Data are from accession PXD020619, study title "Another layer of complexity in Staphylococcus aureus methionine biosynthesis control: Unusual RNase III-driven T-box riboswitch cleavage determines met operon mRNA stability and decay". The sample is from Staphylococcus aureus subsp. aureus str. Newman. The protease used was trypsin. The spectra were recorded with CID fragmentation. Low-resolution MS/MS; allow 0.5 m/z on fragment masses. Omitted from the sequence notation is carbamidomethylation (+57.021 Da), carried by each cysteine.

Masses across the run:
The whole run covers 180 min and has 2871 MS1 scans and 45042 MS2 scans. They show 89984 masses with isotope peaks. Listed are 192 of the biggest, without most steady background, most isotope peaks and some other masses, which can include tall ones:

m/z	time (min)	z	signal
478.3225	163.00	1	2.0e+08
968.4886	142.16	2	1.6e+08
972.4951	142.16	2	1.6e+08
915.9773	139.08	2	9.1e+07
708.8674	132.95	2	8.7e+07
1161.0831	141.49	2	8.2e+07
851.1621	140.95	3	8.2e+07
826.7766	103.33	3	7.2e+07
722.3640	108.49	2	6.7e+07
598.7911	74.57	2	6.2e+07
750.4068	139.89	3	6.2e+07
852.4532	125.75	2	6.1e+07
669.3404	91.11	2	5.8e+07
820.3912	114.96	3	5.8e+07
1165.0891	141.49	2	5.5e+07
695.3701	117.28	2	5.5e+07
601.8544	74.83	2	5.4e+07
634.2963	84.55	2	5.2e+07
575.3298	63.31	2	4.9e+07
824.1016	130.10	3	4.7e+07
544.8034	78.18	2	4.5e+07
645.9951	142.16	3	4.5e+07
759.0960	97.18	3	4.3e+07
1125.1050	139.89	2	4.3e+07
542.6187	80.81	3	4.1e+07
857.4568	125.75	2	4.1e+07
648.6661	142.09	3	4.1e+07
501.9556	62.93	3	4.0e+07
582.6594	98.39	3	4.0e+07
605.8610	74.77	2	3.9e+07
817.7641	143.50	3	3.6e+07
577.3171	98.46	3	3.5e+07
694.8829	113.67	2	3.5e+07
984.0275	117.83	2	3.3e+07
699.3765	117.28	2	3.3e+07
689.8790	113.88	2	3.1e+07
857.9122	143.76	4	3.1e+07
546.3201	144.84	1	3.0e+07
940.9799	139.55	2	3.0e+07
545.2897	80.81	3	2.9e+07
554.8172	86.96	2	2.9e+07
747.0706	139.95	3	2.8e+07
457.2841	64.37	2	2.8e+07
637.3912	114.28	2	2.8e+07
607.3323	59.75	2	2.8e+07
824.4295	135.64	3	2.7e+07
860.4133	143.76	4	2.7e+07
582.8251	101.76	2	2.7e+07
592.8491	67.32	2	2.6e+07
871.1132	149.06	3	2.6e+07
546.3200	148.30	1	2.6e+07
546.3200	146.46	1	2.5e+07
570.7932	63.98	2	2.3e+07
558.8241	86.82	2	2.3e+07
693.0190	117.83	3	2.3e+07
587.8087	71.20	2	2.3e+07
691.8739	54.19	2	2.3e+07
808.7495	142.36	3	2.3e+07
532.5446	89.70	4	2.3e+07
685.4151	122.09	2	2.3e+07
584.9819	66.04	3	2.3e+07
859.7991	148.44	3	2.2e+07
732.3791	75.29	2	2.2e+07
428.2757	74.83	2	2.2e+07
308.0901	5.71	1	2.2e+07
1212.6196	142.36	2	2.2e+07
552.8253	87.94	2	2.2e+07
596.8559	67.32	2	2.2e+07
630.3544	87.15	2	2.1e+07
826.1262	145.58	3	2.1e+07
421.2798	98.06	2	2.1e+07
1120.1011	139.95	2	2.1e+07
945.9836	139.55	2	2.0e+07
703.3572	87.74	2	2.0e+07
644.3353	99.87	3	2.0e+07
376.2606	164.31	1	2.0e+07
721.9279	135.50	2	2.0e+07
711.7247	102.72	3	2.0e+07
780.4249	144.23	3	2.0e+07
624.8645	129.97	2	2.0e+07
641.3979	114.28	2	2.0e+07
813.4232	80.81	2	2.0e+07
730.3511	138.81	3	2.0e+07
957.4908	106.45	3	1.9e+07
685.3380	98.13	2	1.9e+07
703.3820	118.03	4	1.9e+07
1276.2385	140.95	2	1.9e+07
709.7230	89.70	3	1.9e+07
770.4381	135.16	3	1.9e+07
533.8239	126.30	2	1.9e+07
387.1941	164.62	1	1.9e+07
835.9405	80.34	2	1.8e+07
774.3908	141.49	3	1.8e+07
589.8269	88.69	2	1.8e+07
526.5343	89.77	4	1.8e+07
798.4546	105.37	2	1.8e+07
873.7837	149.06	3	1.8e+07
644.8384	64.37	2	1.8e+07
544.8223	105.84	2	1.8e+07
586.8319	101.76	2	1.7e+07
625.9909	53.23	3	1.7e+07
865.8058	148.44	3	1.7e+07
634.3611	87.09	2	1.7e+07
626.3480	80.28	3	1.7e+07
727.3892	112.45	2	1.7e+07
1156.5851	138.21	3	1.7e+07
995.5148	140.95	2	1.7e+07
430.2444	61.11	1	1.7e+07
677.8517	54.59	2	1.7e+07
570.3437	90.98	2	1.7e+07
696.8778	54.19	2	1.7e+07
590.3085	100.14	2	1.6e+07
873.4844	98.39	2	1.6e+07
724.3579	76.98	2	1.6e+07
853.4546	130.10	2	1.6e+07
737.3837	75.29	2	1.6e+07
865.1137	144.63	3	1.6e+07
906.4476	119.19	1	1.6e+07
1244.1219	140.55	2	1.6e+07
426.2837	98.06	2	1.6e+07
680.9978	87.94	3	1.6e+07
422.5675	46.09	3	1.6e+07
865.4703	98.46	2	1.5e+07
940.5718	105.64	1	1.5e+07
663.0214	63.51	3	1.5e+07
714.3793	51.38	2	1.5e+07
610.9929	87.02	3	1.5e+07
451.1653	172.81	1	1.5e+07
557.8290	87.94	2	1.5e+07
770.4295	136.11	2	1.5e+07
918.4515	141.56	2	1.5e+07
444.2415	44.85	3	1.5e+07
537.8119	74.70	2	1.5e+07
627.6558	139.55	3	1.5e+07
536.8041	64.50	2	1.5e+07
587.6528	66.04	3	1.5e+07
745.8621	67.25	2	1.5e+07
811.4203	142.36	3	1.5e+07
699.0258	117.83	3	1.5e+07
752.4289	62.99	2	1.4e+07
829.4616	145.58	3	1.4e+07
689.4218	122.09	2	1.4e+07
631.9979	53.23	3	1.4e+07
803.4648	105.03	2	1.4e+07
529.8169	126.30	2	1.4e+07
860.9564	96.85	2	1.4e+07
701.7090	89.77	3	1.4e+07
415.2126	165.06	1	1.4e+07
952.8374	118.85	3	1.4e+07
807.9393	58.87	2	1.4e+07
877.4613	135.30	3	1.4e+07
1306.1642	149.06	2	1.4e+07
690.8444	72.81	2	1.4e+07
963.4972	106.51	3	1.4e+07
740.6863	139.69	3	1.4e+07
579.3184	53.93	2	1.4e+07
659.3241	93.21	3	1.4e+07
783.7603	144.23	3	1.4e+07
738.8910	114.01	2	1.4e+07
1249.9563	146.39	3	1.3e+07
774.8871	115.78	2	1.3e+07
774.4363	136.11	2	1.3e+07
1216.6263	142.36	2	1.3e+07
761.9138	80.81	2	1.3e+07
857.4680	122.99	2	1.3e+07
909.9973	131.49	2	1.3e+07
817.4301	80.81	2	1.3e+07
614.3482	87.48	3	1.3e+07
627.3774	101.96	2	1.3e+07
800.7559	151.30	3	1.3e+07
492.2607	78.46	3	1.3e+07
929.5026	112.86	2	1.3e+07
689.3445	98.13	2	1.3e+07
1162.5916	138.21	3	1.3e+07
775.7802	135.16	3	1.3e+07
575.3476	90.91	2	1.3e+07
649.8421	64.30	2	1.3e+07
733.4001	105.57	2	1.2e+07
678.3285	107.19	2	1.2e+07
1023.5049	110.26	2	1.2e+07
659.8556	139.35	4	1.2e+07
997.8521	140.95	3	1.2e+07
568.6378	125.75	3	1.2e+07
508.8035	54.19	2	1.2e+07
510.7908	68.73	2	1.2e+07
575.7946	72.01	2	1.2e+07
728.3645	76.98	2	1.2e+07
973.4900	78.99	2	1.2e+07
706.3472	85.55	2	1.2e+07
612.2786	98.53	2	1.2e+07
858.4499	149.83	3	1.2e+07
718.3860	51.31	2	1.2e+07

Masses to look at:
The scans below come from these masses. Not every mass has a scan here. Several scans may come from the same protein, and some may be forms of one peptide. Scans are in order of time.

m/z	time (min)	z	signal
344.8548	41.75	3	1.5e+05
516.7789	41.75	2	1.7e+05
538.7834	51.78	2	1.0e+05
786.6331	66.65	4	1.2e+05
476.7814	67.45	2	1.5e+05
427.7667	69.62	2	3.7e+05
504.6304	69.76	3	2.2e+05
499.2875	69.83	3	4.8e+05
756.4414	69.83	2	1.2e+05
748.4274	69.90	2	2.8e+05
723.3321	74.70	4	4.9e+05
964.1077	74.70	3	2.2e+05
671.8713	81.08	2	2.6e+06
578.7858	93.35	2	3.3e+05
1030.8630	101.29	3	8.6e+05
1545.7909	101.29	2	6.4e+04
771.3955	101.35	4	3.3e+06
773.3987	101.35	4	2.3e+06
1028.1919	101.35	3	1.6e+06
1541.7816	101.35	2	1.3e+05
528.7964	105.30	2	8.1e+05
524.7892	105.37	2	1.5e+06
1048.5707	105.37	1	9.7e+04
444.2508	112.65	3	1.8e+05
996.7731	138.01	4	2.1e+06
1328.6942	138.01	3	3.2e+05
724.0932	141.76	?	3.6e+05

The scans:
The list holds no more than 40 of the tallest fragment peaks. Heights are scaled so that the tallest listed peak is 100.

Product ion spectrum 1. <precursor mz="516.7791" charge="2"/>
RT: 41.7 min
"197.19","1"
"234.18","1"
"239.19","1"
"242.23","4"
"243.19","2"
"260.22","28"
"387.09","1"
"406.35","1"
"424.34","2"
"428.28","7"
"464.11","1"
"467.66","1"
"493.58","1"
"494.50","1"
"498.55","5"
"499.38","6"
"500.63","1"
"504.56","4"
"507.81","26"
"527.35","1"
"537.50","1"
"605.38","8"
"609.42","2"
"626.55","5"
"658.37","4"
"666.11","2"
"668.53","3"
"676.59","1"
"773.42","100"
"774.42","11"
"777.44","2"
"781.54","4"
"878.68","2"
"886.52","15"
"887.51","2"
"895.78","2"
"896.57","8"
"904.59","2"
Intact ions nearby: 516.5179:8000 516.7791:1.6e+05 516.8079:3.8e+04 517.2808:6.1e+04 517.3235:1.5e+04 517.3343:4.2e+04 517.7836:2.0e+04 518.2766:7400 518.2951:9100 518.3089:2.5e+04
Best match: VRGDVMDLK - confident
From: L-lactate dehydrogenase 1 (ldh1, A6QDL6)
Peak identities:
260.22 → y2
605.38 → y5
777.44 → y7
428.28 → b4
527.35 → b5
658.37 → b6
773.42 → b7
886.52 → b8
242.23 → y2-H2O
499.38 → a5
507.81 → precursor-H2O²⁺
774.42 → b7 M+1
887.51 → b8 M+1

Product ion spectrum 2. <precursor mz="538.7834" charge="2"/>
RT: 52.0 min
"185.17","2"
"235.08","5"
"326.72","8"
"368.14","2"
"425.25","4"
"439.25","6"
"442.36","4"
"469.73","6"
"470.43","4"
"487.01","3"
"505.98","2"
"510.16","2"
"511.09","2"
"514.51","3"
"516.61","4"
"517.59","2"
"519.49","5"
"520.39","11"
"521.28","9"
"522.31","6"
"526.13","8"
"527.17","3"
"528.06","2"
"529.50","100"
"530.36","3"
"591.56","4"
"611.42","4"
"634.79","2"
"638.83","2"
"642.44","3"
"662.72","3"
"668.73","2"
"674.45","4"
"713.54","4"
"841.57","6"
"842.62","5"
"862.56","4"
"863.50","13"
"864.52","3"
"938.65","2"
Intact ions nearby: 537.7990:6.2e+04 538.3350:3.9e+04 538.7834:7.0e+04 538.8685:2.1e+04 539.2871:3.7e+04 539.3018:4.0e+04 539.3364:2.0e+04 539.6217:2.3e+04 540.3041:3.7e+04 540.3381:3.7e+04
Best match: AYEATVSIGR(+10) - possible
From: tRNA pseudouridine synthase B (truB, A6QGH0), if the peptide is right
Peak identities:
185.17 → y1
442.36 → y4
642.44 → y6
713.54 → y7
235.08 → b2
425.25 → y4-NH3
529.50 → precursor-H2O²⁺

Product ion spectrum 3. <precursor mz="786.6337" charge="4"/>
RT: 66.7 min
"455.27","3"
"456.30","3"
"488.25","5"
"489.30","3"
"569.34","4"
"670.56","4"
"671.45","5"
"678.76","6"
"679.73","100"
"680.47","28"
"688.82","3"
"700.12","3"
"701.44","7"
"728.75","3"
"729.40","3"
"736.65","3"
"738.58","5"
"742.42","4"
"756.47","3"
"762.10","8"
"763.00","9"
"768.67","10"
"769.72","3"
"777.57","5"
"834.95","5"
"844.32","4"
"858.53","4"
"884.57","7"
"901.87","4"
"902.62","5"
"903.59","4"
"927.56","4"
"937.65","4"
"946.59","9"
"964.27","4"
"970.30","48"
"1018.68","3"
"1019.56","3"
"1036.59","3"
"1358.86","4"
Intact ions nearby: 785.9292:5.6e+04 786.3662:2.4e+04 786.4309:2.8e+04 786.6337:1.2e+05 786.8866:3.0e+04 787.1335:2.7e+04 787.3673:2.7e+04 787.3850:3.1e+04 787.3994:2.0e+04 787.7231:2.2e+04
Best match: VK(+8)AGEYSDCHDADLVVICAGAAQK(+8)PGETR(+10) - probable
From: L-lactate dehydrogenase 1 (ldh1, A6QDL6)
Peak identities:
569.34 → y5
488.25 → y9²⁺
688.82 → y13²⁺
738.58 → y14²⁺
937.65 → y18²⁺
763.00 → y21³⁺
946.59 → y26³⁺
970.30 → y27³⁺
858.53 → b8
671.45 → b12²⁺
728.75 → b13²⁺
834.95 → b15²⁺
455.27 → y4-NH3

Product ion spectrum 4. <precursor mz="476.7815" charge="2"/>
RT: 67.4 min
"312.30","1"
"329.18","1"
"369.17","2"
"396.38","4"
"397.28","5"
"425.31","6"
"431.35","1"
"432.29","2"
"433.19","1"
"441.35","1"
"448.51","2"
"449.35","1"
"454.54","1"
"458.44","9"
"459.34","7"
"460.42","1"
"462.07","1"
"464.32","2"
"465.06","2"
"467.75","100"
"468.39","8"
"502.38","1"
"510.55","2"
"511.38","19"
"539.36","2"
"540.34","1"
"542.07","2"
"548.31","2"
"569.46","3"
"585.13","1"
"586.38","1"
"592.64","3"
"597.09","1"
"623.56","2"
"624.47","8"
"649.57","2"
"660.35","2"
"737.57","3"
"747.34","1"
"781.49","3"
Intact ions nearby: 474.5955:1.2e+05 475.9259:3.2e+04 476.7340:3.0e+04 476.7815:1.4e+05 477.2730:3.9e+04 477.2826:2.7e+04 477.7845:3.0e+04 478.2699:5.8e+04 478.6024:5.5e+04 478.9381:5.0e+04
Best match: QSIIDQIK(+8) - probable
From: Alkyl hydroperoxide reductase subunit F (ahpF, P66012)
Peak identities:
396.38 → y3
511.38 → y4
624.47 → y5
737.57 → y6
425.31 → b4-NH3
781.49 → b7-NH3
467.75 → precursor-H2O²⁺

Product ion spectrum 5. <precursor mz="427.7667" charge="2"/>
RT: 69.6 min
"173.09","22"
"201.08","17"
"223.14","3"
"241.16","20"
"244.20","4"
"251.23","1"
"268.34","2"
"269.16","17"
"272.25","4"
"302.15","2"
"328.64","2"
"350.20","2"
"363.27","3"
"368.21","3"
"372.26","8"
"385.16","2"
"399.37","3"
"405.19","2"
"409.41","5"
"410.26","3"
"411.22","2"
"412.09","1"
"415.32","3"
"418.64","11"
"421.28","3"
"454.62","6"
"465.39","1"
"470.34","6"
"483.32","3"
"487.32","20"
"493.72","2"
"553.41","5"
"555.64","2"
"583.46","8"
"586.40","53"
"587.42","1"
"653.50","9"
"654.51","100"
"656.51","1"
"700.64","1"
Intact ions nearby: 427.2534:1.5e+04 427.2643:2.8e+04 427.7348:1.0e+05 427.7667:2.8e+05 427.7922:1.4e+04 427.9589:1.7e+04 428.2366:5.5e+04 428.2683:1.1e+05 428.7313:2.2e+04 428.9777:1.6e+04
Best match: SIALAMIK(+8) - confident
From: Aminomethyltransferase (gcvT, A6QH81)
Peak identities:
399.37 → y3
470.34 → y4
583.46 → y5
654.51 → y6
201.08 → b2
272.25 → b3
173.09 → a2
244.20 → a3
418.64 → precursor-H2O²⁺

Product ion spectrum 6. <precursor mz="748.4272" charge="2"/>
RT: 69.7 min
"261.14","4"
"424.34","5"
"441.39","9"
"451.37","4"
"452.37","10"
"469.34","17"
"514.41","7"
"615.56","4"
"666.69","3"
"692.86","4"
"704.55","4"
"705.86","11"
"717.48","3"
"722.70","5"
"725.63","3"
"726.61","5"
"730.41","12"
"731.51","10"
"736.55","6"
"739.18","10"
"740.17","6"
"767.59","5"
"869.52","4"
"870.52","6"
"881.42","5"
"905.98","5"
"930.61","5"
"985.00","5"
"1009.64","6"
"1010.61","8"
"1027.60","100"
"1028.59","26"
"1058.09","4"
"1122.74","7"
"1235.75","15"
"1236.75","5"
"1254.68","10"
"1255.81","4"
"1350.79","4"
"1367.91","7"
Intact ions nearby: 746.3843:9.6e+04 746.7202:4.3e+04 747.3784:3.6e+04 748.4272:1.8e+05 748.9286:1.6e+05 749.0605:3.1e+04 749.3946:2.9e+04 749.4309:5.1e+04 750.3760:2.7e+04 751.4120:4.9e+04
Best match: KLNIPGEEQLINK - confident
From: Alkyl hydroperoxide reductase subunit F (ahpF, P66012)
Peak identities:
261.14 → y2
615.56 → y5
930.61 → y8
1027.60 → y9
514.41 → y9²⁺
1254.68 → y11
1367.91 → y12
469.34 → b4
881.42 → b8
1235.75 → b11
726.61 → y6-H2O
1010.61 → y9-NH3
1350.79 → y12-NH3
451.37 → b4-H2O
452.37 → b4-NH3
441.39 → a4
739.18 → precursor-H2O²⁺
1028.59 → y9 M+1
1255.81 → y11 M+1

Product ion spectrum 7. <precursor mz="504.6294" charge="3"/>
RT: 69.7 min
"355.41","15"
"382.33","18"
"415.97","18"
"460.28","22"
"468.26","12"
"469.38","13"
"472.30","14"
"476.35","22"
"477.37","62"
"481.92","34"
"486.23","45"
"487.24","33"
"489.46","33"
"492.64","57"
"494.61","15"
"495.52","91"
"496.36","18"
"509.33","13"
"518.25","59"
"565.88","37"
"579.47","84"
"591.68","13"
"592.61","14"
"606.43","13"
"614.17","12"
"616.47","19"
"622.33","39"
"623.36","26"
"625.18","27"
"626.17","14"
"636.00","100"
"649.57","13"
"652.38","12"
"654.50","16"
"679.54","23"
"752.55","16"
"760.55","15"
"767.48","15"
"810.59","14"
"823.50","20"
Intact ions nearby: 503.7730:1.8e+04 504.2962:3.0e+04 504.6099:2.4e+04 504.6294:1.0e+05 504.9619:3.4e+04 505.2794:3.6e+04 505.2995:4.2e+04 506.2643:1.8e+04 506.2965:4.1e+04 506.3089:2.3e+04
Best match: K(+8)LNIPGEEQLINK(+8) - confident
From: Alkyl hydroperoxide reductase subunit F (ahpF, P66012)
Peak identities:
382.33 → y3
495.52 → y4
752.55 → y6
518.25 → y9²⁺
477.37 → b4
760.55 → b7
565.88 → b10²⁺
622.33 → b11²⁺
606.43 → y5-NH3
509.33 → b9²⁺ or y9-H2O²⁺
679.54 → b12²⁺ or y12-H2O²⁺
496.36 → y4 M+1

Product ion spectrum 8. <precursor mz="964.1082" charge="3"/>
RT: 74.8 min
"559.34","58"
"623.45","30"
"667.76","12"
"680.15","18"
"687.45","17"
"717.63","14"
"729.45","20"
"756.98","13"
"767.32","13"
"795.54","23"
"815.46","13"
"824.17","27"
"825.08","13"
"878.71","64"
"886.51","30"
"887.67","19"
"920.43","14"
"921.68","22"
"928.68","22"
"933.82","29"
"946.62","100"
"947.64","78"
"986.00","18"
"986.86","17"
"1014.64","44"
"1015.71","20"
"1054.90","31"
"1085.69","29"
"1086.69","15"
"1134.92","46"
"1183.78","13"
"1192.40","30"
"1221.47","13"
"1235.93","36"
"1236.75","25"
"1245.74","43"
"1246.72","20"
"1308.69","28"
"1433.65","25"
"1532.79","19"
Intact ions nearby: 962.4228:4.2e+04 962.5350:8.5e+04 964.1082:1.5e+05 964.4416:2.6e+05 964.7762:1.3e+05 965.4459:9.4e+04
Best match: AGEYSDCHDADLVVICAGAAQKPGETR - confident
From: L-lactate dehydrogenase 1 (ldh1, A6QDL6)
Peak identities:
559.34 → y5
687.45 → y6
815.46 → y7
886.51 → y8
1014.64 → y10
1085.69 → y11
1245.74 → y12
680.15 → y13²⁺
729.45 → y14²⁺
928.68 → y18²⁺
986.00 → y19²⁺
1054.90 → y20²⁺
1134.92 → y21²⁺
756.98 → y21³⁺
1192.40 → y22²⁺
1235.93 → y23²⁺
878.71 → y24³⁺
921.68 → y25³⁺
920.43 → b8
1221.47 → b11
667.76 → b12²⁺
1433.65 → b13
717.63 → b13²⁺
1532.79 → b14
767.32 → b14²⁺
623.45 → b6 or y12²⁺
887.67 → y8 M+1
1015.71 → y10 M+1
1086.69 → y11 M+1
1246.72 → y12 M+1

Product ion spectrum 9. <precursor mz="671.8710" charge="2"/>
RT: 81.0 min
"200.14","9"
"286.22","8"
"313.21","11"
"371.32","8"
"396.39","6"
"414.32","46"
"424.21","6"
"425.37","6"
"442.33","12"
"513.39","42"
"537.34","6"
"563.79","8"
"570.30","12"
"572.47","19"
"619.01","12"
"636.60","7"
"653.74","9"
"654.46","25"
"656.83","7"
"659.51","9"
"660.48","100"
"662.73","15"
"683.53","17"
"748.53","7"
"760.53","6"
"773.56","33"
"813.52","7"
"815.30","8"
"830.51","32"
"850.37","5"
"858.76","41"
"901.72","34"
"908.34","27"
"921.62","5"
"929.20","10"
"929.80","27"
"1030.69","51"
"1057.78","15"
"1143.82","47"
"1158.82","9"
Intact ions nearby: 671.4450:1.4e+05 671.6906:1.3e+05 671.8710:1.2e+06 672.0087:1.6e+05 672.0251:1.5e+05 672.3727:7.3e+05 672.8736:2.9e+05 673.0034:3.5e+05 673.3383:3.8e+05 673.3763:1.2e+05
Best match: AQIEQIFVQTR(+10) - confident
From: L-lactate dehydrogenase 1 (ldh1, A6QDL6)
Peak identities:
286.22 → y2
414.32 → y3
513.39 → y4
660.48 → y5
773.56 → y6
901.72 → y7
1030.69 → y8
1143.82 → y9
572.47 → y9²⁺
636.60 → y10²⁺
200.14 → b2
313.21 → b3
442.33 → b4
570.30 → b5
683.53 → b6
830.51 → b7
929.80 → b8
1057.78 → b9
1158.82 → b10
396.39 → y3-H2O
424.21 → b4-H2O
425.37 → b4-NH3
813.52 → b7-NH3
662.73 → precursor-H2O²⁺

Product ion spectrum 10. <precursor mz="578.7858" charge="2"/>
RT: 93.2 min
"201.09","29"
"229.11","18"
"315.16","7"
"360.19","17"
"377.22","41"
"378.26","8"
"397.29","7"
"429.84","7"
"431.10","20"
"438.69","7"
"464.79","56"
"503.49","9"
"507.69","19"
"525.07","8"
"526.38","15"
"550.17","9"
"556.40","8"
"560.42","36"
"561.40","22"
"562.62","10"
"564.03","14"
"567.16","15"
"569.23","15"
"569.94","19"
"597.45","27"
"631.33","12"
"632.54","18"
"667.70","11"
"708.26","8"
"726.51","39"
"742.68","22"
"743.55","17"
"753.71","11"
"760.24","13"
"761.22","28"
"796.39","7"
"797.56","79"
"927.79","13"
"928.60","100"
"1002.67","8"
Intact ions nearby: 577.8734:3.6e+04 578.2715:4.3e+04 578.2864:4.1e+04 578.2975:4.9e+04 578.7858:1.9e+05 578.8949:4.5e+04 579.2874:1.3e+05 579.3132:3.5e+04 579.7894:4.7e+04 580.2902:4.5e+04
Best match: DIMAEAEELK(+8) - confident
From: L-lactate dehydrogenase 1 (ldh1, A6QDL6)
Peak identities:
397.29 → y3
526.38 → y4
597.45 → y5
726.51 → y6
797.56 → y7
928.60 → y8
464.79 → y8²⁺
229.11 → b2
360.19 → b3
431.10 → b4
560.42 → b5
631.33 → b6
760.24 → b7
1002.67 → b9
201.09 → a2
569.94 → precursor-H2O²⁺

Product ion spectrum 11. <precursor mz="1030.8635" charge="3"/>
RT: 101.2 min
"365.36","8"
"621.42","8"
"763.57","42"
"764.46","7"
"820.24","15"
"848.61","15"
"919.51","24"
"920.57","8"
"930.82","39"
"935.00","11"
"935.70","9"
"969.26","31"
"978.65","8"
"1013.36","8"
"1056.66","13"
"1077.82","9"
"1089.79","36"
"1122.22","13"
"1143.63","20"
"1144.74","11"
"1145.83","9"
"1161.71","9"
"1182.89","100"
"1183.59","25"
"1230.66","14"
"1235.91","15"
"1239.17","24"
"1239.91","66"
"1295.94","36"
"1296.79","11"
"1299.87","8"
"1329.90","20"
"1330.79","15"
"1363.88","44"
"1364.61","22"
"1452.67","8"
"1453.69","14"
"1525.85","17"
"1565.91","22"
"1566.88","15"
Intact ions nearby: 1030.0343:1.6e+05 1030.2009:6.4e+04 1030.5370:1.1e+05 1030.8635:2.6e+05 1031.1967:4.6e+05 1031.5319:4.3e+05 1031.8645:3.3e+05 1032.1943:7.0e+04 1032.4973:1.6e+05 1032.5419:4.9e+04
Best match: SVDAQIIGEHGDTELPVWSHANIAGQPLK(+8) - confident
From: L-lactate dehydrogenase 1 (ldh1, A6QDL6)
Peak identities:
365.36 → y3
621.42 → y6
848.61 → y8
919.51 → y9
1056.66 → y10
1143.63 → y11
1329.90 → y12
1525.85 → y14
763.57 → y14²⁺
820.24 → y15²⁺
935.00 → y17²⁺
1089.79 → y20²⁺
1182.89 → y22²⁺
1239.17 → y23²⁺
1295.94 → y24²⁺
930.82 → y26³⁺
969.26 → y27³⁺
1452.67 → b14
1565.91 → b15
1122.22 → b21²⁺
1235.91 → b23²⁺
1299.87 → b25²⁺
1363.88 → b26²⁺
1077.82 → b20-H2O²⁺
920.57 → y9 M+1
1144.74 → y11 M+1
1330.79 → y12 M+1
1566.88 → b15 M+1

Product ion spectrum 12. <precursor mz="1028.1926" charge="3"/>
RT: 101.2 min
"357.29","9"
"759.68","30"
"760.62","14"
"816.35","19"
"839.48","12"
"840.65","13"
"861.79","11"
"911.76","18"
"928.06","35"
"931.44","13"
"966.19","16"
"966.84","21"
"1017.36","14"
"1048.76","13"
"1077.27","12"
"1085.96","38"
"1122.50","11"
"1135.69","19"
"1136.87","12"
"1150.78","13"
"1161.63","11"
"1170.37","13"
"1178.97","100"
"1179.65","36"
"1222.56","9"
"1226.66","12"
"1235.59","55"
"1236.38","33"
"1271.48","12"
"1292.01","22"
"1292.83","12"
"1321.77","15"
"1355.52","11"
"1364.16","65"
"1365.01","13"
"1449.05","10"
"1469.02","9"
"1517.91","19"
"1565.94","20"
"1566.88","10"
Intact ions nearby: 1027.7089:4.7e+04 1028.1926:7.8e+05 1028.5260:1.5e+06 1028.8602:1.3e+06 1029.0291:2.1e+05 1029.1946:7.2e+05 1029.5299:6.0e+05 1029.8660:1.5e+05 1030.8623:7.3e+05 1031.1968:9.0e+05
Relative to scan 11, this peptide measures about 8.01 Da lighter. Recurring here: that scan's b15, b21²⁺ and b26²⁺. Shifted by that mass: scan 11's y3 to 357.29, y8 to 840.65, y9 to 911.76, y10 to 1048.76, y11 to 1135.69.
Best match: SVDAQIIGEHGDTELPVWSHANIAGQPLK - confident
From: L-lactate dehydrogenase 1 (ldh1, A6QDL6)
Peak identities:
357.29 → y3
840.65 → y8
911.76 → y9
1048.76 → y10
1135.69 → y11
1321.77 → y12
1517.91 → y14
759.68 → y14²⁺
816.35 → y15²⁺
931.44 → y17²⁺
1017.36 → y19²⁺
1085.96 → y20²⁺
1178.97 → y22²⁺
1292.01 → y24²⁺
861.79 → y24³⁺
928.06 → y26³⁺
1449.05 → y27²⁺
1222.56 → b12
1565.94 → b15
1122.50 → b21²⁺
1271.48 → b24²⁺
1364.16 → b26²⁺
1469.02 → b28²⁺
1170.37 → b22-H2O²⁺ or y22-NH3²⁺
1235.59 → y23²⁺ or b23²⁺
1136.87 → y11 M+1
1566.88 → b15 M+1

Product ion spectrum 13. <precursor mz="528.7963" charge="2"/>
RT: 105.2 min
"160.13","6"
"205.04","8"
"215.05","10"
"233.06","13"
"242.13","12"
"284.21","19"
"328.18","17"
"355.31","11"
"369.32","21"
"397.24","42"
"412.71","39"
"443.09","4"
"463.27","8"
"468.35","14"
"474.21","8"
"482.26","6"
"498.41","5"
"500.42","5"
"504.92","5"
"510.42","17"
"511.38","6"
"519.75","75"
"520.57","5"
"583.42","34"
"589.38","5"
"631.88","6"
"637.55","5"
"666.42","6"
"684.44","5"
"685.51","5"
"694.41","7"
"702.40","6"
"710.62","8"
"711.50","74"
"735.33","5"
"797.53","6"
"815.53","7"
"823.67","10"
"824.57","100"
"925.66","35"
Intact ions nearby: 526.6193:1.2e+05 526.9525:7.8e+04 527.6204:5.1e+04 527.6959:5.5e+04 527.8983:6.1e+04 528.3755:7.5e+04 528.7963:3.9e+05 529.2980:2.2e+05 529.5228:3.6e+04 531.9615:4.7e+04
Best match: MTIQDILSK(+8) - confident
From: Alkyl hydroperoxide reductase subunit F (ahpF, P66012)
Peak identities:
242.13 → y2
355.31 → y3
468.35 → y4
583.42 → y5
711.50 → y6
824.57 → y7
412.71 → y7²⁺
925.66 → y8
463.27 → y8²⁺
233.06 → b2
474.21 → b4
589.38 → b5
702.40 → b6
815.53 → b7
694.41 → y6-NH3
215.05 → b2-H2O
328.18 → b3-H2O
684.44 → b6-H2O
797.53 → b7-H2O
205.04 → a2
519.75 → precursor-H2O²⁺

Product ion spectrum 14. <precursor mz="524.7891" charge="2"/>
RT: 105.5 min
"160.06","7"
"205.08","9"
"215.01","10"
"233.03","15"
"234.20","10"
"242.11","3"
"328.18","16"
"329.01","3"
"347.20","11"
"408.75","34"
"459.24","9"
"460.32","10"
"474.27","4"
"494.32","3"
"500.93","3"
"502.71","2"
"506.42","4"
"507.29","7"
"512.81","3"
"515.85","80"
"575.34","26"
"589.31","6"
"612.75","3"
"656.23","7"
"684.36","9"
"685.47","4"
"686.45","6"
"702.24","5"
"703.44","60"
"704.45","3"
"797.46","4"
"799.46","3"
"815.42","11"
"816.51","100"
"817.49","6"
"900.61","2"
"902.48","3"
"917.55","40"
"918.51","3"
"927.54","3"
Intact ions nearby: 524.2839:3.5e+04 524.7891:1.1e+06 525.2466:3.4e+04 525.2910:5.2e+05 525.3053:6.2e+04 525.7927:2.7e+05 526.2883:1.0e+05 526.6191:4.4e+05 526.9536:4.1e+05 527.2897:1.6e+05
Against scan 13, this peptide measures about 8.01 Da lighter. The peaks in common include that scan's b2, b4, b5, b6 and b7. Moved by the same mass: scan 13's y3 to 347.20, y4 to 460.32, y5 to 575.34, y6 to 703.44, y7 to 816.51.
Best match: MTIQDILSK - confident
From: Alkyl hydroperoxide reductase subunit F (ahpF, P66012)
Peak identities:
347.20 → y3
460.32 → y4
575.34 → y5
703.44 → y6
816.51 → y7
408.75 → y7²⁺
917.55 → y8
459.24 → y8²⁺
233.03 → b2
474.27 → b4
589.31 → b5
702.24 → b6
815.42 → b7
902.48 → b8
686.45 → y6-NH3
799.46 → y7-NH3
215.01 → b2-H2O
328.18 → b3-H2O
684.36 → b6-H2O
797.46 → b7-H2O
205.08 → a2
515.85 → precursor-H2O²⁺
704.45 → y6 M+1
817.49 → y7 M+1
918.51 → y8 M+1

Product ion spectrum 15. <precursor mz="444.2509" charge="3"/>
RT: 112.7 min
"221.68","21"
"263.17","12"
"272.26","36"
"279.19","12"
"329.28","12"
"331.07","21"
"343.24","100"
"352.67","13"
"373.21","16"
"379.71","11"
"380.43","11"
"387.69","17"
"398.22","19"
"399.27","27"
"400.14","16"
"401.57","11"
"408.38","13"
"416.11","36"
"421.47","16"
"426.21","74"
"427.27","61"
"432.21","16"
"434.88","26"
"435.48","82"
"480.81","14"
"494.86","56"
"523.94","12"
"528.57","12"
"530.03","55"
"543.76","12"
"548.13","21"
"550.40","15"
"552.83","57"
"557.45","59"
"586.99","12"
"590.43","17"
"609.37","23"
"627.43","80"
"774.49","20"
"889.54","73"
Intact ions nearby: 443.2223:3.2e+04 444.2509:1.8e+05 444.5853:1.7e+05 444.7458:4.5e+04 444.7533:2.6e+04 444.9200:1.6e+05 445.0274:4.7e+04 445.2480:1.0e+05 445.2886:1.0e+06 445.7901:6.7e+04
Best match: LLLSEAFDVAPR - confident
From: L-lactate dehydrogenase 1 (ldh1, A6QDL6)
Peak identities:
272.26 → y2
343.24 → y3
221.68 → y4²⁺
557.45 → y5
352.67 → y6²⁺
552.83 → y10²⁺
627.43 → b6
774.49 → b7
387.69 → b7²⁺
889.54 → b8
494.86 → b9²⁺
609.37 → y11²⁺ or b6-H2O

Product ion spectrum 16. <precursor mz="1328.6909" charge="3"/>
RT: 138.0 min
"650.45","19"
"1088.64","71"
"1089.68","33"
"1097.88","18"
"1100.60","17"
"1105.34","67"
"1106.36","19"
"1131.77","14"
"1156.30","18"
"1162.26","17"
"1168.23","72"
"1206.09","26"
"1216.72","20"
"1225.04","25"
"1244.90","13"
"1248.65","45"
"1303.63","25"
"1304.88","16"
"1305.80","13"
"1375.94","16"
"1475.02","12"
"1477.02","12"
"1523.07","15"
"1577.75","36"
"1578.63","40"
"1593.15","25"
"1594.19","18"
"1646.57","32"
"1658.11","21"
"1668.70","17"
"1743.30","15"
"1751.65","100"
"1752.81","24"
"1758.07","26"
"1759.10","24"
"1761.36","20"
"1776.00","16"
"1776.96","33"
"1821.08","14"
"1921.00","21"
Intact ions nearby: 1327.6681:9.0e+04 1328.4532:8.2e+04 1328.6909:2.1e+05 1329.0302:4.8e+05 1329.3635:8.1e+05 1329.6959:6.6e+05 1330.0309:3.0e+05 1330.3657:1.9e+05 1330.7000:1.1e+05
Best match: LEAGLPLHGQDLTESITPYEGGIAFASKPLIDADFIGK - probable
From: Aminomethyltransferase (gcvT, A6QH81)
Peak identities:
650.45 → y6
1088.64 → y10
1216.72 → y11
1303.63 → y12
1593.15 → y15
1105.34 → y21²⁺
1577.75 → y30²⁺
1097.88 → y31³⁺
1244.90 → b12
1475.02 → b14
1776.00 → b17
1761.36 → b34²⁺
1758.07 → b17-H2O
1375.94 → b27-H2O²⁺
1131.77 → b11 or b22-NH3²⁺
1089.68 → y10 M+1
1594.19 → y15 M+1
1759.10 → b17-H2O M+1

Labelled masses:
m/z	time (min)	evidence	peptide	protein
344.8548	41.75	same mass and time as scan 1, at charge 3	VRGDVMDLK	ldh1
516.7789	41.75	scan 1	VRGDVMDLK	ldh1
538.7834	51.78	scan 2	AYEATVSIGR(+10) (only a guess)	truB, if the peptide is right
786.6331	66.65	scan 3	VK(+8)AGEYSDCHDADLVVICAGAAQK(+8)PGETR(+10)	ldh1
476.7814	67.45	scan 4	QSIIDQIK(+8)	ahpF
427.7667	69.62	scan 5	SIALAMIK(+8)	gcvT
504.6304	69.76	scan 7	K(+8)LNIPGEEQLINK(+8)	ahpF
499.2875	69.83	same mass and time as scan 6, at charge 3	KLNIPGEEQLINK	ahpF
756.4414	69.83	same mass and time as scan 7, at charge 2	K(+8)LNIPGEEQLINK(+8)	ahpF
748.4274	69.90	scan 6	KLNIPGEEQLINK	ahpF
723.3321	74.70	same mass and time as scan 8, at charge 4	AGEYSDCHDADLVVICAGAAQKPGETR	ldh1
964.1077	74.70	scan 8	AGEYSDCHDADLVVICAGAAQKPGETR	ldh1
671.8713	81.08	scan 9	AQIEQIFVQTR(+10)	ldh1
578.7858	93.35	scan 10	DIMAEAEELK(+8)	ldh1
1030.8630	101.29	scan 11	SVDAQIIGEHGDTELPVWSHANIAGQPLK(+8)	ldh1
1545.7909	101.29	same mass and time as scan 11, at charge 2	SVDAQIIGEHGDTELPVWSHANIAGQPLK(+8)	ldh1
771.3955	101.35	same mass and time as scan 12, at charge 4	SVDAQIIGEHGDTELPVWSHANIAGQPLK	ldh1
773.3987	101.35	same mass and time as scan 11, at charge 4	SVDAQIIGEHGDTELPVWSHANIAGQPLK(+8)	ldh1
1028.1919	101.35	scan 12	SVDAQIIGEHGDTELPVWSHANIAGQPLK	ldh1
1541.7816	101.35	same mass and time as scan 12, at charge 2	SVDAQIIGEHGDTELPVWSHANIAGQPLK	ldh1
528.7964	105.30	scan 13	MTIQDILSK(+8)	ahpF
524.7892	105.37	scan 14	MTIQDILSK	ahpF
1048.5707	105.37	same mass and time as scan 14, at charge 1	MTIQDILSK	ahpF
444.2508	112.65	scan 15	LLLSEAFDVAPR	ldh1
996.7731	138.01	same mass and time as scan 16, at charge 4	LEAGLPLHGQDLTESITPYEGGIAFASKPLIDADFIGK	gcvT
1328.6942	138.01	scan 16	LEAGLPLHGQDLTESITPYEGGIAFASKPLIDADFIGK	gcvT
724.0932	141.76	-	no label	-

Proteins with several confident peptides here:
- Scans 1, 3, 8, 9, 10, 11, 12 and 15: 7 peptides of L-lactate dehydrogenase 1 (ldh1, A6QDL6). These scans cover residues 44-52, 64-92, 158-198, 209-219 and 308-317 of its 317 residues.
- Scans 4, 6, 7, 13 and 14: 3 peptides of Alkyl hydroperoxide reductase subunit F (ahpF, P66012). These scans cover residues 104-111, 182-190 and 318-330 of its 507 residues.
- Scans 5 and 16: 2 peptides of Aminomethyltransferase (gcvT, A6QH81). These scans cover residues 233-270 and 325-332 of its 363 residues.